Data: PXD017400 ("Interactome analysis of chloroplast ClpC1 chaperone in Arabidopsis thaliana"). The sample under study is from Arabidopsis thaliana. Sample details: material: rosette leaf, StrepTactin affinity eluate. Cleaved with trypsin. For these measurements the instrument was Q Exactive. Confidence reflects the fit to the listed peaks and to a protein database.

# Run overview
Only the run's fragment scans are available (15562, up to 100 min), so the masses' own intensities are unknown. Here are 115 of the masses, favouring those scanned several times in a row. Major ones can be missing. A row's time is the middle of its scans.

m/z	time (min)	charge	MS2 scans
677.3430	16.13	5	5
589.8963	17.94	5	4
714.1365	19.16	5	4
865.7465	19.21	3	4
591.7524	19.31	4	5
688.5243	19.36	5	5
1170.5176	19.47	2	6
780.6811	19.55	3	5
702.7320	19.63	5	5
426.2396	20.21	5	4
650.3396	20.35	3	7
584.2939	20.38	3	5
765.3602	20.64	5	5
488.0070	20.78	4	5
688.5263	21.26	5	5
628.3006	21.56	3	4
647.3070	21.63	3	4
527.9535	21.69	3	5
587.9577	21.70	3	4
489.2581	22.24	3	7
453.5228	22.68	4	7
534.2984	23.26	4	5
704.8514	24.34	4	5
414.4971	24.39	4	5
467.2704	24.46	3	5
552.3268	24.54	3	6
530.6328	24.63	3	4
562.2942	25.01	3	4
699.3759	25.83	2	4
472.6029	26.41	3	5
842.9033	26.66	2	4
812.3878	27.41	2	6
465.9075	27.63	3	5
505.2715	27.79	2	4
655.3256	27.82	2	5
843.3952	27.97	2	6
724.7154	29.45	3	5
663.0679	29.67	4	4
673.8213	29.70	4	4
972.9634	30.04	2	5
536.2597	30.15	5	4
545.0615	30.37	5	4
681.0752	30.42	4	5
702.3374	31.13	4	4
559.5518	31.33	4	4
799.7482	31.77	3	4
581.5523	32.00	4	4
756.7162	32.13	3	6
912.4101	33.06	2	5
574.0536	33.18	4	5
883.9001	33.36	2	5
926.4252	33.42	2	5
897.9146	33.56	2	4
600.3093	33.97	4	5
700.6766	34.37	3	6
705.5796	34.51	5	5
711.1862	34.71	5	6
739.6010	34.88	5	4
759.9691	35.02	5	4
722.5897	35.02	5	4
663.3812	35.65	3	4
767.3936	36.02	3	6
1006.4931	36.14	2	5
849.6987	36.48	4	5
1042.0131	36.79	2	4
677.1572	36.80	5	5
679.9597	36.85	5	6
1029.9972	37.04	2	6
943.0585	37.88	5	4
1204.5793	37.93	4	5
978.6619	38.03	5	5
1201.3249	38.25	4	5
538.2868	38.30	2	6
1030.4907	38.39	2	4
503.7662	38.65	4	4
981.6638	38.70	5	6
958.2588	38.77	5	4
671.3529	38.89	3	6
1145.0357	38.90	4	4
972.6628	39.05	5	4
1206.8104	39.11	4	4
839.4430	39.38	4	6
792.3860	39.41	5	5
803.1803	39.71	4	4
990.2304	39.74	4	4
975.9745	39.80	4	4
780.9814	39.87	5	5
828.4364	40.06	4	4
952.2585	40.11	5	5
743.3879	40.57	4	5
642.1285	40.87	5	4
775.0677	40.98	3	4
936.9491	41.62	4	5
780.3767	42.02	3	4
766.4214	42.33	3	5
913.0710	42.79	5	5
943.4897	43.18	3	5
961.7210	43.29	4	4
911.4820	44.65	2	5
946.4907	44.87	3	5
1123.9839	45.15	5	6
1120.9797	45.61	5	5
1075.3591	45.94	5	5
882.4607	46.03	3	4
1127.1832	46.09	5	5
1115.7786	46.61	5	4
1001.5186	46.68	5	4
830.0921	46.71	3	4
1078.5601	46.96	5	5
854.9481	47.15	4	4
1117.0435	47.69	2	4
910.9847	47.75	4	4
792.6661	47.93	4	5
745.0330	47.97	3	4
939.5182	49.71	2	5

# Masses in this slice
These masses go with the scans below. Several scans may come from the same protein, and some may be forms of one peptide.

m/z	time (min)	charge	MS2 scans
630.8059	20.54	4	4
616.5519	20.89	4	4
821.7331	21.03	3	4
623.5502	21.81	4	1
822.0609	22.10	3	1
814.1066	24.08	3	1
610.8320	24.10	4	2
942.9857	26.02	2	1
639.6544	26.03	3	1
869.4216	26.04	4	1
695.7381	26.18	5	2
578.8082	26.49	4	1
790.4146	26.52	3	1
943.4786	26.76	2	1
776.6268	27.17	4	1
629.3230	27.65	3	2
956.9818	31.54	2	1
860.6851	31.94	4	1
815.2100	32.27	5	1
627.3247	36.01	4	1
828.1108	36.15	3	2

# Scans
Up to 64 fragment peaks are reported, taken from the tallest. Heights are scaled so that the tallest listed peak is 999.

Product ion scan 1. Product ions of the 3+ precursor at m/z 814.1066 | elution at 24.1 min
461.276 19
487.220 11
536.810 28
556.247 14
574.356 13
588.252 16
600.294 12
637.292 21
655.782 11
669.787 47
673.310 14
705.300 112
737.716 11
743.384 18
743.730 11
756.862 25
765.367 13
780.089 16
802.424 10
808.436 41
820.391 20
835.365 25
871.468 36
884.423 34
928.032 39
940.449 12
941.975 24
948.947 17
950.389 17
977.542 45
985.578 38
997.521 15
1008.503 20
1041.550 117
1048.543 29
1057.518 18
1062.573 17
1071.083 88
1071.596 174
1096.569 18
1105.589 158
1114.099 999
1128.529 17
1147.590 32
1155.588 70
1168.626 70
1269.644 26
Best match: NVSGEVIRWNNVSGPEKIDAKK
Confidence in the match: 0.99
Close rivals: none
What each peak is: y4 at 461.276, b5 at 487.220, y10²⁺ at 536.810, y5 at 574.356, p-NH3³⁺ at 808.436, y15²⁺ at 871.468, y17²⁺ at 977.542, y9 at 985.578, b9 at 1041.550, y20-NH3²⁺ at 1105.589, y20²⁺ at 1114.099, b21²⁺ at 1147.590, b10 at 1155.588, b11 at 1269.644

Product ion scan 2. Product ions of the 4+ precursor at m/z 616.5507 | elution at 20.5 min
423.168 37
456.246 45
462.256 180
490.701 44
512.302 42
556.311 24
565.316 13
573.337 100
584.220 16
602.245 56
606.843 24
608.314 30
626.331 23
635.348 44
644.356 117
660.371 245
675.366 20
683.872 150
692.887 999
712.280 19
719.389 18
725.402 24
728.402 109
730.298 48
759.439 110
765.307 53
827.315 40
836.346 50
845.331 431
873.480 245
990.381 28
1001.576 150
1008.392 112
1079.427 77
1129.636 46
Best match: DQKGGDEDYAPGTQKNVSGEVIR
Confidence in the match: 0.99
Close rivals: none
What each peak is: b8²⁺ at 423.168, y13³⁺ at 462.256, y5-NH3 at 556.311, y10²⁺ at 565.316, y5 at 573.337, y11-H2O²⁺ at 606.843, int(PGTQKN) at 626.331, y12-H2O²⁺ at 635.348, y12²⁺ at 644.356, y6 at 660.371, y13-H2O²⁺ at 683.872, y13²⁺ at 692.887, y14-H2O²⁺ at 719.389, y14²⁺ at 728.402, b7 at 730.298, y7 at 759.439, b8-H2O at 827.315, b8 at 845.331, y8 at 873.480, b9-H2O at 990.381, y9 at 1001.576, b9 at 1008.392, b10 at 1079.427, y10 at 1129.636

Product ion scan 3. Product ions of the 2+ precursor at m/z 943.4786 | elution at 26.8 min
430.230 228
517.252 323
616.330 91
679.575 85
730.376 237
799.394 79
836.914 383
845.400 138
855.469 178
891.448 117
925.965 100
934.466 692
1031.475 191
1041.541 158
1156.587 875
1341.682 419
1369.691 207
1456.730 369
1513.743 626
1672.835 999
Best match: NVSGEVIRWN[+0.9840]NVSGPEK
Confidence in the match: 0.98
Close rivals: none
What each peak is: y4 at 430.230, y6 at 616.330, y7 at 730.376, y15²⁺ at 836.914, y8 at 845.400, b8 at 855.469, p-H2O²⁺ at 934.466, y9 at 1031.475, b9 at 1041.541, b10 at 1156.587, b12 at 1369.691, b13 at 1456.730, b14 at 1513.743, y15 at 1672.835

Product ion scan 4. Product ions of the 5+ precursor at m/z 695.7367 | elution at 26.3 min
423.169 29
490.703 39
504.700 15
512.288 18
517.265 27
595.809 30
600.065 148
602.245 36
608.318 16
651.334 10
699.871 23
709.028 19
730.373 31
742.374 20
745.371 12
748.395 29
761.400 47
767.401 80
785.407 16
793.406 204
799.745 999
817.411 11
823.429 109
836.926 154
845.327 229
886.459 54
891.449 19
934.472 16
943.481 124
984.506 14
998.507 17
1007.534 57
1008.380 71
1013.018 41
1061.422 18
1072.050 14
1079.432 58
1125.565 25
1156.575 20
Relative to scan 2, the neutral mass is about 1011.47 Da heavier. Shared peaks include that scan's b8, b8²⁺, b9 and b10.
Best match: DQKGGDEDYAPGTQKNVSGEVIRWNNVSGPEK
Confidence in the match: 0.60
Close rivals: none
What each peak is: b8²⁺ at 423.169, b9²⁺ at 504.700, y5 at 517.265, y12²⁺ at 699.871, y7 at 730.373, b8 at 845.327, y17-NH3²⁺ at 934.472, y18-NH3²⁺ at 998.507, b9 at 1008.380, b10-H2O at 1061.422, b10 at 1079.432

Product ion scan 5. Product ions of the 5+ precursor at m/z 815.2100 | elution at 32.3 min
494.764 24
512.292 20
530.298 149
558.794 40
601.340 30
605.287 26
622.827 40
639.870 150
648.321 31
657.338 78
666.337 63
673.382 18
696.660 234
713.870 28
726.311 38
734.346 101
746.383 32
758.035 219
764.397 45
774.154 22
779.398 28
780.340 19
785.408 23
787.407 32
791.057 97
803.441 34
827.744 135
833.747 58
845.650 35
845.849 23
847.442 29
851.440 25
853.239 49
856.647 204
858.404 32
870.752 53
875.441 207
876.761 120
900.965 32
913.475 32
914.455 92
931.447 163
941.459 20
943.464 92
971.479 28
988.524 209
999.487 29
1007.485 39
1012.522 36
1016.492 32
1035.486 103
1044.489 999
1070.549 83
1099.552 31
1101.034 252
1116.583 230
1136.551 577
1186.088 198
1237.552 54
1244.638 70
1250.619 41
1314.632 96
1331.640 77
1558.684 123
Best match: NAQYRLELQQSLEQVALPEPRDQKGGDEDYAPGTQK
Confidence in the match: 0.90
Close rivals: none
What each peak is: b8²⁺ at 494.764, y5-H2O at 512.292, y5 at 530.298, b9²⁺ at 558.794, y6 at 601.340, b10²⁺ at 622.827, b11-H2O²⁺ at 657.338, b11²⁺ at 666.337, y19³⁺ at 696.660, b12-H2O²⁺ at 713.870, y20³⁺ at 734.346, y21³⁺ at 758.035, y7 at 764.397, b13²⁺ at 787.407, y22³⁺ at 791.057, y23³⁺ at 833.747, a7 at 847.442, b14²⁺ at 851.440, b7-NH3 at 858.404, b7 at 875.441, y24³⁺ at 876.761, b15²⁺ at 900.965, y25³⁺ at 914.455, y17²⁺ at 931.447, y26³⁺ at 943.464, b8 at 988.524, y19-H2O²⁺ at 1035.486, y19²⁺ at 1044.489, b9-NH3 at 1099.552, y20²⁺ at 1101.034, b9 at 1116.583, y21²⁺ at 1136.551, y22²⁺ at 1186.088, y12 at 1237.552, b10 at 1244.638, y24²⁺ at 1314.632

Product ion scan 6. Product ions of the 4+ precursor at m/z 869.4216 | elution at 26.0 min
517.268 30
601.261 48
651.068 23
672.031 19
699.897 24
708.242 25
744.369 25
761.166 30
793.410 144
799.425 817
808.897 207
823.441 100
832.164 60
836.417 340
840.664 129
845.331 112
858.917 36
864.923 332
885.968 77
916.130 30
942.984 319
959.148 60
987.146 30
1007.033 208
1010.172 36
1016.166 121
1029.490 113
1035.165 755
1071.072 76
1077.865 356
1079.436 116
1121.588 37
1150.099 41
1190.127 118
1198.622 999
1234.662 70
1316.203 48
Against scan 2, this peptide measures about 1011.48 Da heavier. The peaks in common include scan 2's b8 and b10. Shifted by that mass, divided by the ion's charge: that scan's y10²⁺ to 1071.072 (y19²⁺ here), y12²⁺ to 1150.099 (y21²⁺ here), y13²⁺ to 1198.622 (y22²⁺ here), y13³⁺ to 799.425 (y22³⁺ here).
Best match: DQKGGDEDYAPGTQKNVSGEVIRWNNVSGPEK
Confidence in the match: 0.90
Close rivals: none
What each peak is: y5 at 517.268, b6 at 601.261, y22³⁺ at 799.425, y15²⁺ at 836.417, y31⁴⁺ at 840.664, b8 at 845.331, p-H2O⁴⁺ at 864.923, y16²⁺ at 885.968, y17²⁺ at 942.984, y18²⁺ at 1007.033, y28³⁺ at 1016.166, y29³⁺ at 1035.165, y19²⁺ at 1071.072, y30³⁺ at 1077.865, b10 at 1079.436, y20²⁺ at 1121.588, y21²⁺ at 1150.099, y22-NH3²⁺ at 1190.127, y22²⁺ at 1198.622

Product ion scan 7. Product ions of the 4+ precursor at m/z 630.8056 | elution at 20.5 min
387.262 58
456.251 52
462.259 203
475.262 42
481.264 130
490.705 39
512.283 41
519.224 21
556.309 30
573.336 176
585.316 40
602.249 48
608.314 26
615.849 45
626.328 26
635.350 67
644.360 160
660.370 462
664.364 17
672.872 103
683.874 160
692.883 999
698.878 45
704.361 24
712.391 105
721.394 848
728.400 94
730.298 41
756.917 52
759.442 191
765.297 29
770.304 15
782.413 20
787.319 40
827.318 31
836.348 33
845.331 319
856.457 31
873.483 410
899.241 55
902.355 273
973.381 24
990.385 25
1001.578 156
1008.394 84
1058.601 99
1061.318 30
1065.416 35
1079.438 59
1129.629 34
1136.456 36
Against scan 2, the neutral mass is about 57.02 Da heavier. Shared peaks include that scan's b7, b8, b9, b10, y5, y6, y7 and y8. Moved by the same mass, divided by the ion's charge: that scan's y9 to 1058.601, y12²⁺ to 672.872, y13²⁺ to 721.394, y13³⁺ to 481.264, y14²⁺ to 756.917.
Best match: DQKGGDEDYAPGTQK[+57.0215]NVSGEVIR
Confidence in the match: 0.50
Close rivals: none
What each peak is: y13³⁺ at 481.264, y5-NH3 at 556.309, y5 at 573.336, y10-NH3²⁺ at 585.316, y11-H2O²⁺ at 635.350, y11²⁺ at 644.360, y6 at 660.370, y12-NH3²⁺ at 664.364, y12²⁺ at 672.872, y13-H2O²⁺ at 712.391, y13²⁺ at 721.394, b7 at 730.298, y14²⁺ at 756.917, y7 at 759.442, b8-H2O at 827.318, b8 at 845.331, y8-NH3 at 856.457, y8 at 873.483, b9-H2O at 990.385, b9 at 1008.394, y9 at 1058.601, b10 at 1079.438

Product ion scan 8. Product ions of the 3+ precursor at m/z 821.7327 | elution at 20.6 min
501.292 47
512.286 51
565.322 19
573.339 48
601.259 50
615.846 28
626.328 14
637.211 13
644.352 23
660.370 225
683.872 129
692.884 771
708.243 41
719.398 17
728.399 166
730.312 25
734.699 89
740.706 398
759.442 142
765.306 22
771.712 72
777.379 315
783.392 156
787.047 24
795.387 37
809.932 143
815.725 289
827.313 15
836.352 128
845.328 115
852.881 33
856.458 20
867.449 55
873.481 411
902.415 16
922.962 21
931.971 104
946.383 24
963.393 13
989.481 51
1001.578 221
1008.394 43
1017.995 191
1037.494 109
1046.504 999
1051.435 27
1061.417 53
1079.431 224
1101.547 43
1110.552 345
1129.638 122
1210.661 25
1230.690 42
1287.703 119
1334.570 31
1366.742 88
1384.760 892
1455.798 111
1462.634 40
Same neutral mass as scan 2, in a different charge state and at about the same time. Shared peaks include that scan's y7, y8, y9, y10, y10²⁺, y12²⁺, y13²⁺ and y14²⁺.
Best match: DQKGGDEDYAPGTQKNVSGEVIR
Confidence in the match: 0.99
Close rivals: none
What each peak is: y9²⁺ at 501.292, int(PGTQK) at 512.286, y10²⁺ at 565.322, y5 at 573.339, b6 at 601.259, y11²⁺ at 615.846, int(PGTQKN) at 626.328, y12²⁺ at 644.352, y6 at 660.370, y13-H2O²⁺ at 683.872, y13²⁺ at 692.884, y14-H2O²⁺ at 719.398, y14²⁺ at 728.399, y21³⁺ at 740.706, y7 at 759.442, y22³⁺ at 783.392, y15²⁺ at 809.932, p-H2O³⁺ at 815.725, b8-H2O at 827.313, b8 at 845.328, b16²⁺ at 852.881, y8-NH3 at 856.458, y16²⁺ at 867.449, y8 at 873.481, b17²⁺ at 902.415, y17-H2O²⁺ at 922.962, y17²⁺ at 931.971, y18²⁺ at 989.481, y9 at 1001.578, b9 at 1008.394, y19²⁺ at 1017.995, y20-H2O²⁺ at 1037.494, y20²⁺ at 1046.504, a10 at 1051.435, b10-H2O at 1061.417, b10 at 1079.431, y21-H2O²⁺ at 1101.547, y21²⁺ at 1110.552, y10 at 1129.638, y11 at 1230.690, y12 at 1287.703, y13-H2O at 1366.742, y13 at 1384.760, y14 at 1455.798

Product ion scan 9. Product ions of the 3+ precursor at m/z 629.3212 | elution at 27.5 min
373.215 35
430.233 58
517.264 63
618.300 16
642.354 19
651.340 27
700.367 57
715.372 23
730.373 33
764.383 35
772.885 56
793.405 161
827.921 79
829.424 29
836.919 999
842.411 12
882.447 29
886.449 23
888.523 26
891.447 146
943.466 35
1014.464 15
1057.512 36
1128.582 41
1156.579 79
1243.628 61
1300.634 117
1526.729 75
Same neutral mass as scan 3, at another charge. Recurring here: scan 3's b10, y4, y7 and y15²⁺.
Best match: NVSGEVIRWN[+0.9840]NVSGPEK
Confidence in the match: 0.95
Close rivals: none
What each peak is: y3 at 373.215, y4 at 430.233, y5 at 517.264, y12²⁺ at 700.367, y7 at 730.373, y14²⁺ at 793.405, y15-H2O²⁺ at 827.921, y15²⁺ at 836.919, y16²⁺ at 886.449, y9-NH3 at 1014.464, a10 at 1128.582, b10 at 1156.579

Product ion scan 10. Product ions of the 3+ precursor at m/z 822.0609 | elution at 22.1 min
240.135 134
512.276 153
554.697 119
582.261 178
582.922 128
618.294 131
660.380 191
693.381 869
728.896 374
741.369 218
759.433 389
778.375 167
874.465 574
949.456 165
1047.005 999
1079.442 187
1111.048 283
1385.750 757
Compared with scan 8, the neutral mass is about 0.98 Da heavier. The peaks in common include that scan's b10, y6 and y7. Moved by the same mass, divided by the ion's charge: scan 8's y8 to 874.465, y13 to 1385.750, y13²⁺ to 693.381, y14²⁺ to 728.896, y20²⁺ to 1047.005.
Best match: DQKGGDEDYAPGTQKN[+0.9840]VSGEVIR
Confidence in the match: 0.90
Close rivals: none
What each peak is: y6 at 660.380, y13²⁺ at 693.381, y14²⁺ at 728.896, y7 at 759.433, y8 at 874.465, y20²⁺ at 1047.005, b10 at 1079.442, y21²⁺ at 1111.048, y13 at 1385.750

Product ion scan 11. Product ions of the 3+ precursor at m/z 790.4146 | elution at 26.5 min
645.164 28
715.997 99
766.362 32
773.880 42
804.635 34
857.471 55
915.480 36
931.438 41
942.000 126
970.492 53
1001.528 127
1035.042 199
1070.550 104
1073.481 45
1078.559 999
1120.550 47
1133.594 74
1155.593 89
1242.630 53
Best match: NVSGEVIRWNNVSGPEK[+57.0215]IDAK
Confidence in the match: 0.20
Close rivals: NVSGEVIRWNNVSGPE[+57.0215]KIDAK, 0.10; NVSGEVIRWNNVSGPEKID[+57.0215]AK, 0.05
Same sequence; the site is what is uncertain.
What each peak is, assuming the first: y7 at 857.471, y9 at 1001.528, y18²⁺ at 1035.042, y19²⁺ at 1078.559, b10 at 1155.593

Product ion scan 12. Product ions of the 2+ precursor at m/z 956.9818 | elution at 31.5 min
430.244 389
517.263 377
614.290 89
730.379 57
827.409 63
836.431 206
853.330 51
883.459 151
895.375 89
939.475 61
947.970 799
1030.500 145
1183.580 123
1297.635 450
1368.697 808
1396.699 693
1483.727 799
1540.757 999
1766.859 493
Relative to scan 3, this peptide measures about 27.01 Da heavier. Recurring here: scan 3's y7. Moved by the same mass: that scan's b10 to 1183.580, b12 to 1396.699, b13 to 1483.727, b14 to 1540.757.
Best match: [+27.9949]-NVSGEVIRWNNVSGPEK
Confidence in the match: 0.80
Close rivals: none
What each peak is: y5 at 517.263, b6 at 614.290, y7 at 730.379, y15-H2O²⁺ at 827.409, y15²⁺ at 836.431, b8 at 883.459, p-H2O²⁺ at 947.970, y9 at 1030.500, b10 at 1183.580, b11 at 1297.635, b12 at 1396.699, b13 at 1483.727, b14 at 1540.757, b16 at 1766.859

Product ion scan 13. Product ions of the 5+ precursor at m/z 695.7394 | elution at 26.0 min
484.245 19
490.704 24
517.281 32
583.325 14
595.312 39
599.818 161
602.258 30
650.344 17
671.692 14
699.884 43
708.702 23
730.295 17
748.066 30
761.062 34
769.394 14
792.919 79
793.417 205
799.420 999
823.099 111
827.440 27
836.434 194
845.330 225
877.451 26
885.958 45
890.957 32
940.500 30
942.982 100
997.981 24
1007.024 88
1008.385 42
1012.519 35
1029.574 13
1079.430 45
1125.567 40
The same neutral mass as scan 6, at another charge and at about the same time. The peaks in common include scan 6's b8, b10, y15²⁺, y16²⁺, y17²⁺, y18²⁺ and y22³⁺.
Best match: DQKGGDEDYAPGTQKNVSGEVIRWNNVSGPEK
Confidence in the match: 0.90
Close rivals: none
What each peak is: y11²⁺ at 650.344, y18³⁺ at 671.692, y12²⁺ at 699.884, b7 at 730.295, y20³⁺ at 748.066, y14²⁺ at 792.919, y22³⁺ at 799.420, y23³⁺ at 823.099, y15²⁺ at 836.434, b8 at 845.330, y24³⁺ at 877.451, y16²⁺ at 885.958, y17²⁺ at 942.982, y18²⁺ at 1007.024, b9 at 1008.385, b10 at 1079.430

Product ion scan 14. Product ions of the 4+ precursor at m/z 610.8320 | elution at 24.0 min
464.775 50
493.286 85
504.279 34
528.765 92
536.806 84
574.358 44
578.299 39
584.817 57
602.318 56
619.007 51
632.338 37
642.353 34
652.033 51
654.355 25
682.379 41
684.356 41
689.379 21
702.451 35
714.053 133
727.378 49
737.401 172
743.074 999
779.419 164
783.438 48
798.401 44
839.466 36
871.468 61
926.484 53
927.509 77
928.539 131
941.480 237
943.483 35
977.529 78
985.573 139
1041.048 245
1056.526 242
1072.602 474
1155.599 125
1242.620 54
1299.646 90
The same neutral mass as scan 1, in a different charge state and at about the same time. Recurring here: that scan's b10, y5, y9, y10²⁺, y15²⁺ and y17²⁺.
Best match: NVSGEVIRWNNVSGPEKIDAKK
Confidence in the match: 0.99
Close rivals: none
What each peak is: y8²⁺ at 464.775, y9²⁺ at 493.286, y10²⁺ at 536.806, y5 at 574.358, b10²⁺ at 578.299, y16³⁺ at 619.007, y17³⁺ at 652.033, y6 at 702.451, y19³⁺ at 714.053, y20³⁺ at 743.074, y15²⁺ at 871.468, y8 at 928.539, y17²⁺ at 977.529, y9 at 985.573, y10 at 1072.602, b10 at 1155.599

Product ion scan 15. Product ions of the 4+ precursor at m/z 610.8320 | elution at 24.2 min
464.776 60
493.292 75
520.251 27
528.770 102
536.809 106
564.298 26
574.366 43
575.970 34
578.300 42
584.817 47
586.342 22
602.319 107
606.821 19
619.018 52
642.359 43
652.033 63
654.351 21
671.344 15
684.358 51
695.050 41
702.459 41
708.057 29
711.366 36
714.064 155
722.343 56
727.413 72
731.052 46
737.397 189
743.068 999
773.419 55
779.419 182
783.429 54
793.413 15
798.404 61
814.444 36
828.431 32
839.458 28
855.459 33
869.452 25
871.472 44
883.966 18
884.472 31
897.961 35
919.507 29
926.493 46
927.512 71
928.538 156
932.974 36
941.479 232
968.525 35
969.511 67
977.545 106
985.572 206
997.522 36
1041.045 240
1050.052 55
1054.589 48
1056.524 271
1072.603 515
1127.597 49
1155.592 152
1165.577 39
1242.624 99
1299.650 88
Same precursor as scan 14 and at about the same time. Recurring here: scan 14's y10, y10²⁺, y15²⁺, y16³⁺, y17²⁺, y17³⁺, y19³⁺ and y20³⁺.
Best match: NVSGEVIRWNNVSGPEKIDAKK
Confidence in the match: 0.99
Close rivals: none
What each peak is: y8²⁺ at 464.776, y9²⁺ at 493.292, y10²⁺ at 536.809, y5 at 574.366, b10²⁺ at 578.300, y11²⁺ at 586.342, y16³⁺ at 619.018, y17³⁺ at 652.033, int(PEKIDA) at 654.351, y18³⁺ at 695.050, y6 at 702.459, y19³⁺ at 714.064, y20³⁺ at 743.068, y14²⁺ at 793.413, b8 at 855.459, y15²⁺ at 871.472, y16-NH3²⁺ at 919.507, y8 at 928.538, y9-NH3 at 968.525, y17²⁺ at 977.545, y9 at 985.572, y10-H2O at 1054.589, y10 at 1072.603, a10 at 1127.597, b10 at 1155.592

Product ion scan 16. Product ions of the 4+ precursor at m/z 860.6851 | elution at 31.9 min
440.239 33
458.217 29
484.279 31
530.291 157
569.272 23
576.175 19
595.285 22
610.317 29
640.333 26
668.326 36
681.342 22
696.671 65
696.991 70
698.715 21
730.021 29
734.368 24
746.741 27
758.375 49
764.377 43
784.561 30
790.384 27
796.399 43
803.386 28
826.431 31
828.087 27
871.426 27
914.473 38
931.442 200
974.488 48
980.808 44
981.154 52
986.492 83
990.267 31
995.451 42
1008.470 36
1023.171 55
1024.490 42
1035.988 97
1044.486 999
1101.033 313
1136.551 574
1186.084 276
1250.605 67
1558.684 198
Against scan 5, this peptide measures about 632.30 Da lighter. The peaks in common include scan 5's y5, y17²⁺, y19²⁺, y20²⁺, y21²⁺ and y22²⁺. Moved by the same mass: that scan's b9 to 484.279 (b4 here).
Best match: LELQQSLEQVALPEPRDQKGGDEDYAPGTQK
Confidence in the match: 0.90
Close rivals: none
What each peak is: b4 at 484.279, y5 at 530.291, int(PEPRD) at 595.285, y17²⁺ at 931.442, y9 at 1008.470, y19²⁺ at 1044.486, y20²⁺ at 1101.033, y21²⁺ at 1136.551, y22²⁺ at 1186.084

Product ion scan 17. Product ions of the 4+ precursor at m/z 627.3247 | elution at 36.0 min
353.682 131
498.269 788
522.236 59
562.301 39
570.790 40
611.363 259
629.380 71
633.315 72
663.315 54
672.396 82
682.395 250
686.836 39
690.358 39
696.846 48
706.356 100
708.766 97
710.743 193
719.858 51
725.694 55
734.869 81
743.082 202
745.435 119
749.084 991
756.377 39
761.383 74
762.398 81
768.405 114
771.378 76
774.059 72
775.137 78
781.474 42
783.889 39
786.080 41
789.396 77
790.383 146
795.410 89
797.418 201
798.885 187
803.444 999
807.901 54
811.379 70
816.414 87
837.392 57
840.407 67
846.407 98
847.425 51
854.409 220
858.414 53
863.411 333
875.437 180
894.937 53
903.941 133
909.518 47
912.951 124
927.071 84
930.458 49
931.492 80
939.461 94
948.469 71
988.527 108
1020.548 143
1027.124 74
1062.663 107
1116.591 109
Best match: NAQYRLELQQSLEQVALPEPR plus an aluminium ion in place of three protons (+23.958 Da), site not determined
Confidence in the match: 0.40
Close rivals: none
What each peak is: y4 at 498.269, int(YRLE) at 562.301, y5 at 611.363, b5 at 633.315, y6 at 682.395, y12-H2O²⁺ at 686.836, y7 at 781.474, b13-H2O²⁺ at 790.383, y14-NH3²⁺ at 807.901, y14²⁺ at 816.414, b14-H2O²⁺ at 854.409, b7-NH3 at 858.414, b14²⁺ at 863.411, b7 at 875.437, b15-H2O²⁺ at 903.941, y8 at 909.518, b15²⁺ at 912.951, b16-H2O²⁺ at 939.461, b16²⁺ at 948.469, b8 at 988.527, b9 at 1116.591

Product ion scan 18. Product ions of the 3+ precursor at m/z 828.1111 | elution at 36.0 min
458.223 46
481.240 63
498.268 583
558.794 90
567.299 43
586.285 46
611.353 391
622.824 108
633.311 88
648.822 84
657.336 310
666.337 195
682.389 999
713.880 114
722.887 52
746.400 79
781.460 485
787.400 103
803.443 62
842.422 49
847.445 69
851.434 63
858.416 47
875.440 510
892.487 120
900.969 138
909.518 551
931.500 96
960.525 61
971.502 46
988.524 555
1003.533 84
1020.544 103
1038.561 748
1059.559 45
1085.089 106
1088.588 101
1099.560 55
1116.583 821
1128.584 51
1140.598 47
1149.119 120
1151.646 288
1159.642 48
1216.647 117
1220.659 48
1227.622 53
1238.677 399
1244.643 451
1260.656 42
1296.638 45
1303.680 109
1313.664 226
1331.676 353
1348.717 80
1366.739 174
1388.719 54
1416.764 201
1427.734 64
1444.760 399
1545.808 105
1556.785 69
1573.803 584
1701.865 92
Against scan 5, this peptide measures about 1589.70 Da lighter. The peaks in common include that scan's b9, b9²⁺, b10, b10²⁺, b11²⁺, b13²⁺, b14²⁺ and b15²⁺.
Best match: NAQYRLELQQSLEQVALPEPR
Confidence in the match: 0.99
Close rivals: none
What each peak is: int(QSLE) at 458.223, y4-NH3 at 481.240, y4 at 498.268, b9²⁺ at 558.794, y5 at 611.353, b10²⁺ at 622.824, b5 at 633.311, b11-H2O²⁺ at 657.336, b11²⁺ at 666.337, y6 at 682.389, b12-H2O²⁺ at 713.880, b12²⁺ at 722.887, b6 at 746.400, y7 at 781.460, b13²⁺ at 787.400, b14-H2O²⁺ at 842.422, a7 at 847.445, b14²⁺ at 851.434, b7-NH3 at 858.416, b7 at 875.440, y8-NH3 at 892.487, b15²⁺ at 900.969, y8 at 909.518, a8 at 960.525, b8-NH3 at 971.502, b8 at 988.524, y9-H2O at 1020.544, y9 at 1038.561, y18²⁺ at 1085.089, a9 at 1088.588, b9-NH3 at 1099.560, b9 at 1116.583, y19-NH3²⁺ at 1140.598, y19²⁺ at 1149.119, y10 at 1151.646, a10 at 1216.647, y11-H2O at 1220.659, b10-NH3 at 1227.622, y11 at 1238.677, b10 at 1244.643, a11 at 1303.680, b11-H2O at 1313.664, b11 at 1331.676, y12-H2O at 1348.717, y12 at 1366.739, a12 at 1416.764, b12-NH3 at 1427.734, b12 at 1444.760, a13 at 1545.808, b13-NH3 at 1556.785, b13 at 1573.803, b14 at 1701.865

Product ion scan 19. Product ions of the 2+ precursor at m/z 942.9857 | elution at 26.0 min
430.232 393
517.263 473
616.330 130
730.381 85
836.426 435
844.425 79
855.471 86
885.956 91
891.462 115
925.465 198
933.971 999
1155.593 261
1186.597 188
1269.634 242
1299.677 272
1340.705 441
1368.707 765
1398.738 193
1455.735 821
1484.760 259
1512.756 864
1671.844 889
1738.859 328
Against scan 9, this peptide measures about 0.98 Da lighter. The peaks in common include that scan's y4, y5 and y7. Moved by the same mass, divided by the ion's charge: that scan's b10 to 1155.593, y15²⁺ to 836.426, y16²⁺ to 885.956.
Best match: NVSGEVIRWNNVSGPEK
Confidence in the match: 0.99
Close rivals: none
What each peak is: y4 at 430.232, y5 at 517.263, y6 at 616.330, y7 at 730.381, y15²⁺ at 836.426, y8 at 844.425, b8 at 855.471, y16²⁺ at 885.956, p-H2O²⁺ at 933.971, b10 at 1155.593, y10 at 1186.597, b11 at 1269.634, y11 at 1299.677, a12 at 1340.705, b12 at 1368.707, y12 at 1398.738, b13 at 1455.735, a14 at 1484.760, b14 at 1512.756, y15 at 1671.844, b16 at 1738.859

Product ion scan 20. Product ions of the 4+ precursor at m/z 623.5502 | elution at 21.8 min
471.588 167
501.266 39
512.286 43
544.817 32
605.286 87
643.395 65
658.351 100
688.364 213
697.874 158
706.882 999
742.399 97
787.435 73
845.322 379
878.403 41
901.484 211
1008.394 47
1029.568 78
Best match: DQKGGDEDYAPGTQKNVS[+27.9949]GEVIR
Confidence in the match: 0.35
Close rivals: none
What each peak is: y13³⁺ at 471.588, int(PGTQK) at 512.286, y12²⁺ at 658.351, y6 at 688.364, y13-H2O²⁺ at 697.874, y13²⁺ at 706.882, y14²⁺ at 742.399, y7 at 787.435, b8 at 845.322, y8 at 901.484, b9 at 1008.394, y9 at 1029.568

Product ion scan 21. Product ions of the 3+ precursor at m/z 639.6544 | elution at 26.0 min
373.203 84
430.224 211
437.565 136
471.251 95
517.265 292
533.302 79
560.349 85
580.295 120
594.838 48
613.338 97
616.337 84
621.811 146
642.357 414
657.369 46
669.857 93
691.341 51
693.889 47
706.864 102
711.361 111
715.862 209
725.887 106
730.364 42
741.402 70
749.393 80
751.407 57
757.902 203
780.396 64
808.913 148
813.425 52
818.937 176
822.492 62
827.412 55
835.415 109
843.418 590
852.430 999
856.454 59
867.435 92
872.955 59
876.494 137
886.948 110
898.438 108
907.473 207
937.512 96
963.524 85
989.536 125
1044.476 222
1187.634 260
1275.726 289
Relative to scan 19, the neutral mass is about 31.98 Da heavier. The peaks in common include that scan's y4, y5, y6 and y7. Moved by the same mass, divided by the ion's charge: scan 19's y15²⁺ to 852.430.
Best match: NVSGEVIRW[+31.9898]NNVSGPEK
Confidence in the match: 0.85
Close rivals: none
What each peak is: y3 at 373.203, y4 at 430.224, y5 at 517.265, y6 at 616.337, y12-H2O²⁺ at 706.864, y12²⁺ at 715.862, y7 at 730.364, y13²⁺ at 780.396, y14²⁺ at 808.913, y15-H2O²⁺ at 843.418, y15²⁺ at 852.430, y9-H2O at 1044.476

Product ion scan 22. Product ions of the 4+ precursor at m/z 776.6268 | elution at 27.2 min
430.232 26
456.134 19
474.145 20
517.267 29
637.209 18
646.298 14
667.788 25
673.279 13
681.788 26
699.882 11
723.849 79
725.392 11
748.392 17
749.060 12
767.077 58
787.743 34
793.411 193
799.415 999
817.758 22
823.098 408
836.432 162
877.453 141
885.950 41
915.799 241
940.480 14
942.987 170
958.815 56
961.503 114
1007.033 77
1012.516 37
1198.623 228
Compared with scan 6, this peptide measures about 371.18 Da lighter. Shared peaks include that scan's y5, y15²⁺, y16²⁺, y17²⁺, y18²⁺, y22²⁺ and y22³⁺. Shifted by that mass: that scan's b8 to 474.145 (b5 here).
Best match: GGDEDYAPGTQKNVSGEVIRWNNVSGPEK
Confidence in the match: 0.90
Close rivals: none
What each peak is: y4 at 430.232, b5-H2O at 456.134, b5 at 474.145, y5 at 517.267, b6 at 637.209, y12²⁺ at 699.882, y21³⁺ at 767.077, y22³⁺ at 799.415, y23³⁺ at 823.098, y15²⁺ at 836.432, y24³⁺ at 877.453, y16²⁺ at 885.950, y25³⁺ at 915.799, y17²⁺ at 942.987, y26³⁺ at 958.815, y18²⁺ at 1007.033, y22²⁺ at 1198.623

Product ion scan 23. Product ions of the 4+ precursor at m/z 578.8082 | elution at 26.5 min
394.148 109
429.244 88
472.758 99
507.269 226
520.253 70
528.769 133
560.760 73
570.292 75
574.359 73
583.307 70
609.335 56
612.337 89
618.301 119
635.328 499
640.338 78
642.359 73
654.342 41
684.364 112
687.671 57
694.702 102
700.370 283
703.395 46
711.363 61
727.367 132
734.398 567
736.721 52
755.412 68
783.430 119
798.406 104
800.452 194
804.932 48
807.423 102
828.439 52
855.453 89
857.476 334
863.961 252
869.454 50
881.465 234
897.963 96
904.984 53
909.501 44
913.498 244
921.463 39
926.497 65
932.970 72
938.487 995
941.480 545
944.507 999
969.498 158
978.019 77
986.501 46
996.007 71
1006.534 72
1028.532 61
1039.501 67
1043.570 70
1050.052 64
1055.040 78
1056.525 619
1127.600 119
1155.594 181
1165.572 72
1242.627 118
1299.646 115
Against scan 1, this peptide measures about 128.09 Da lighter. Recurring here: scan 1's b10. Shifted by that mass, divided by the ion's charge: scan 1's y9 to 857.476 (y8 here), y10²⁺ to 472.758 (y9²⁺ here), y15²⁺ to 807.423 (y14²⁺ here), y17²⁺ to 913.498 (y16²⁺ here), y20²⁺ to 1050.052 (y19²⁺ here).
Best match: NVSGEVIRWNNVSGPEKIDAK
Confidence in the match: 0.99
Close rivals: none
What each peak is: y8²⁺ at 429.244, y9²⁺ at 472.758, y5 at 574.359, int(PEKID) at 583.307, y16³⁺ at 609.335, b11²⁺ at 635.328, int(PEKIDA) at 654.342, y19³⁺ at 700.370, y6 at 703.395, y7-NH3 at 783.430, y7 at 800.452, y14²⁺ at 807.423, y8 at 857.476, y15²⁺ at 863.961, y16-NH3²⁺ at 904.984, y16²⁺ at 913.498, y9-H2O at 926.497, y9 at 944.507, y17-NH3²⁺ at 969.498, y17²⁺ at 978.019, y18²⁺ at 1006.534, y10 at 1043.570, y19²⁺ at 1050.052, a10 at 1127.600, b10 at 1155.594

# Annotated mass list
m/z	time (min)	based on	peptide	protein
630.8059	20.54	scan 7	DQKGGDEDYAPGTQK[+57.0215]NVSGEVIR (uncertain)	F24D7.19, if the peptide is right
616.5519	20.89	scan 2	DQKGGDEDYAPGTQKNVSGEVIR	F24D7.19
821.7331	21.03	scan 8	DQKGGDEDYAPGTQKNVSGEVIR	F24D7.19
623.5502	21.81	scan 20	DQKGGDEDYAPGTQKNVS[+27.9949]GEVIR (only a guess)	F24D7.19, if the peptide is right
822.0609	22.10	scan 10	DQKGGDEDYAPGTQKN[+0.9840]VSGEVIR	F24D7.19
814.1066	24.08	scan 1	NVSGEVIRWNNVSGPEKIDAKK	F24D7.19
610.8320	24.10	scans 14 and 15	NVSGEVIRWNNVSGPEKIDAKK	F24D7.19
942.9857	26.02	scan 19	NVSGEVIRWNNVSGPEK	F24D7.19
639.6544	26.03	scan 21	NVSGEVIRW[+31.9898]NNVSGPEK	F24D7.19
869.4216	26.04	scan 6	DQKGGDEDYAPGTQKNVSGEVIRWNNVSGPEK	F24D7.19
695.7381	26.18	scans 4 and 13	DQKGGDEDYAPGTQKNVSGEVIRWNNVSGPEK	F24D7.19
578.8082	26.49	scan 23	NVSGEVIRWNNVSGPEKIDAK	F24D7.19
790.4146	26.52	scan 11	NVSGEVIRWNNVSGPEK[+57.0215]IDAK (only a guess)	F24D7.19, if the peptide is right
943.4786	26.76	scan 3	NVSGEVIRWN[+0.9840]NVSGPEK	F24D7.19
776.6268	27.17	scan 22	GGDEDYAPGTQKNVSGEVIRWNNVSGPEK	F24D7.19
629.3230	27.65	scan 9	NVSGEVIRWN[+0.9840]NVSGPEK	F24D7.19
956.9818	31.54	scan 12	[+27.9949]-NVSGEVIRWNNVSGPEK (uncertain)	F24D7.19, if the peptide is right
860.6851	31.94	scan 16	LELQQSLEQVALPEPRDQKGGDEDYAPGTQK	F24D7.19
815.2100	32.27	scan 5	NAQYRLELQQSLEQVALPEPRDQKGGDEDYAPGTQK	F24D7.19
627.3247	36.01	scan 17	NAQYRLELQQSLEQVALPEPR with an aluminium ion in place of three protons (+23.958 Da) (unlocalised) (only a guess)	F24D7.19, if the peptide is right
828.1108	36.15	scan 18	NAQYRLELQQSLEQVALPEPR	F24D7.19

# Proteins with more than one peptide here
- Scans 1, 2, 3, 5, 6, 8, 9, 10, 13, 14, 15, 16, 18, 19, 21, 22 and 23: 9 peptides of At1g63610 (F24D7.19, Q9CAC8). These scans cover residues 159-216 of its 340 residues. Scans 4, 7, 11, 12, 17 and 20 may belong here too.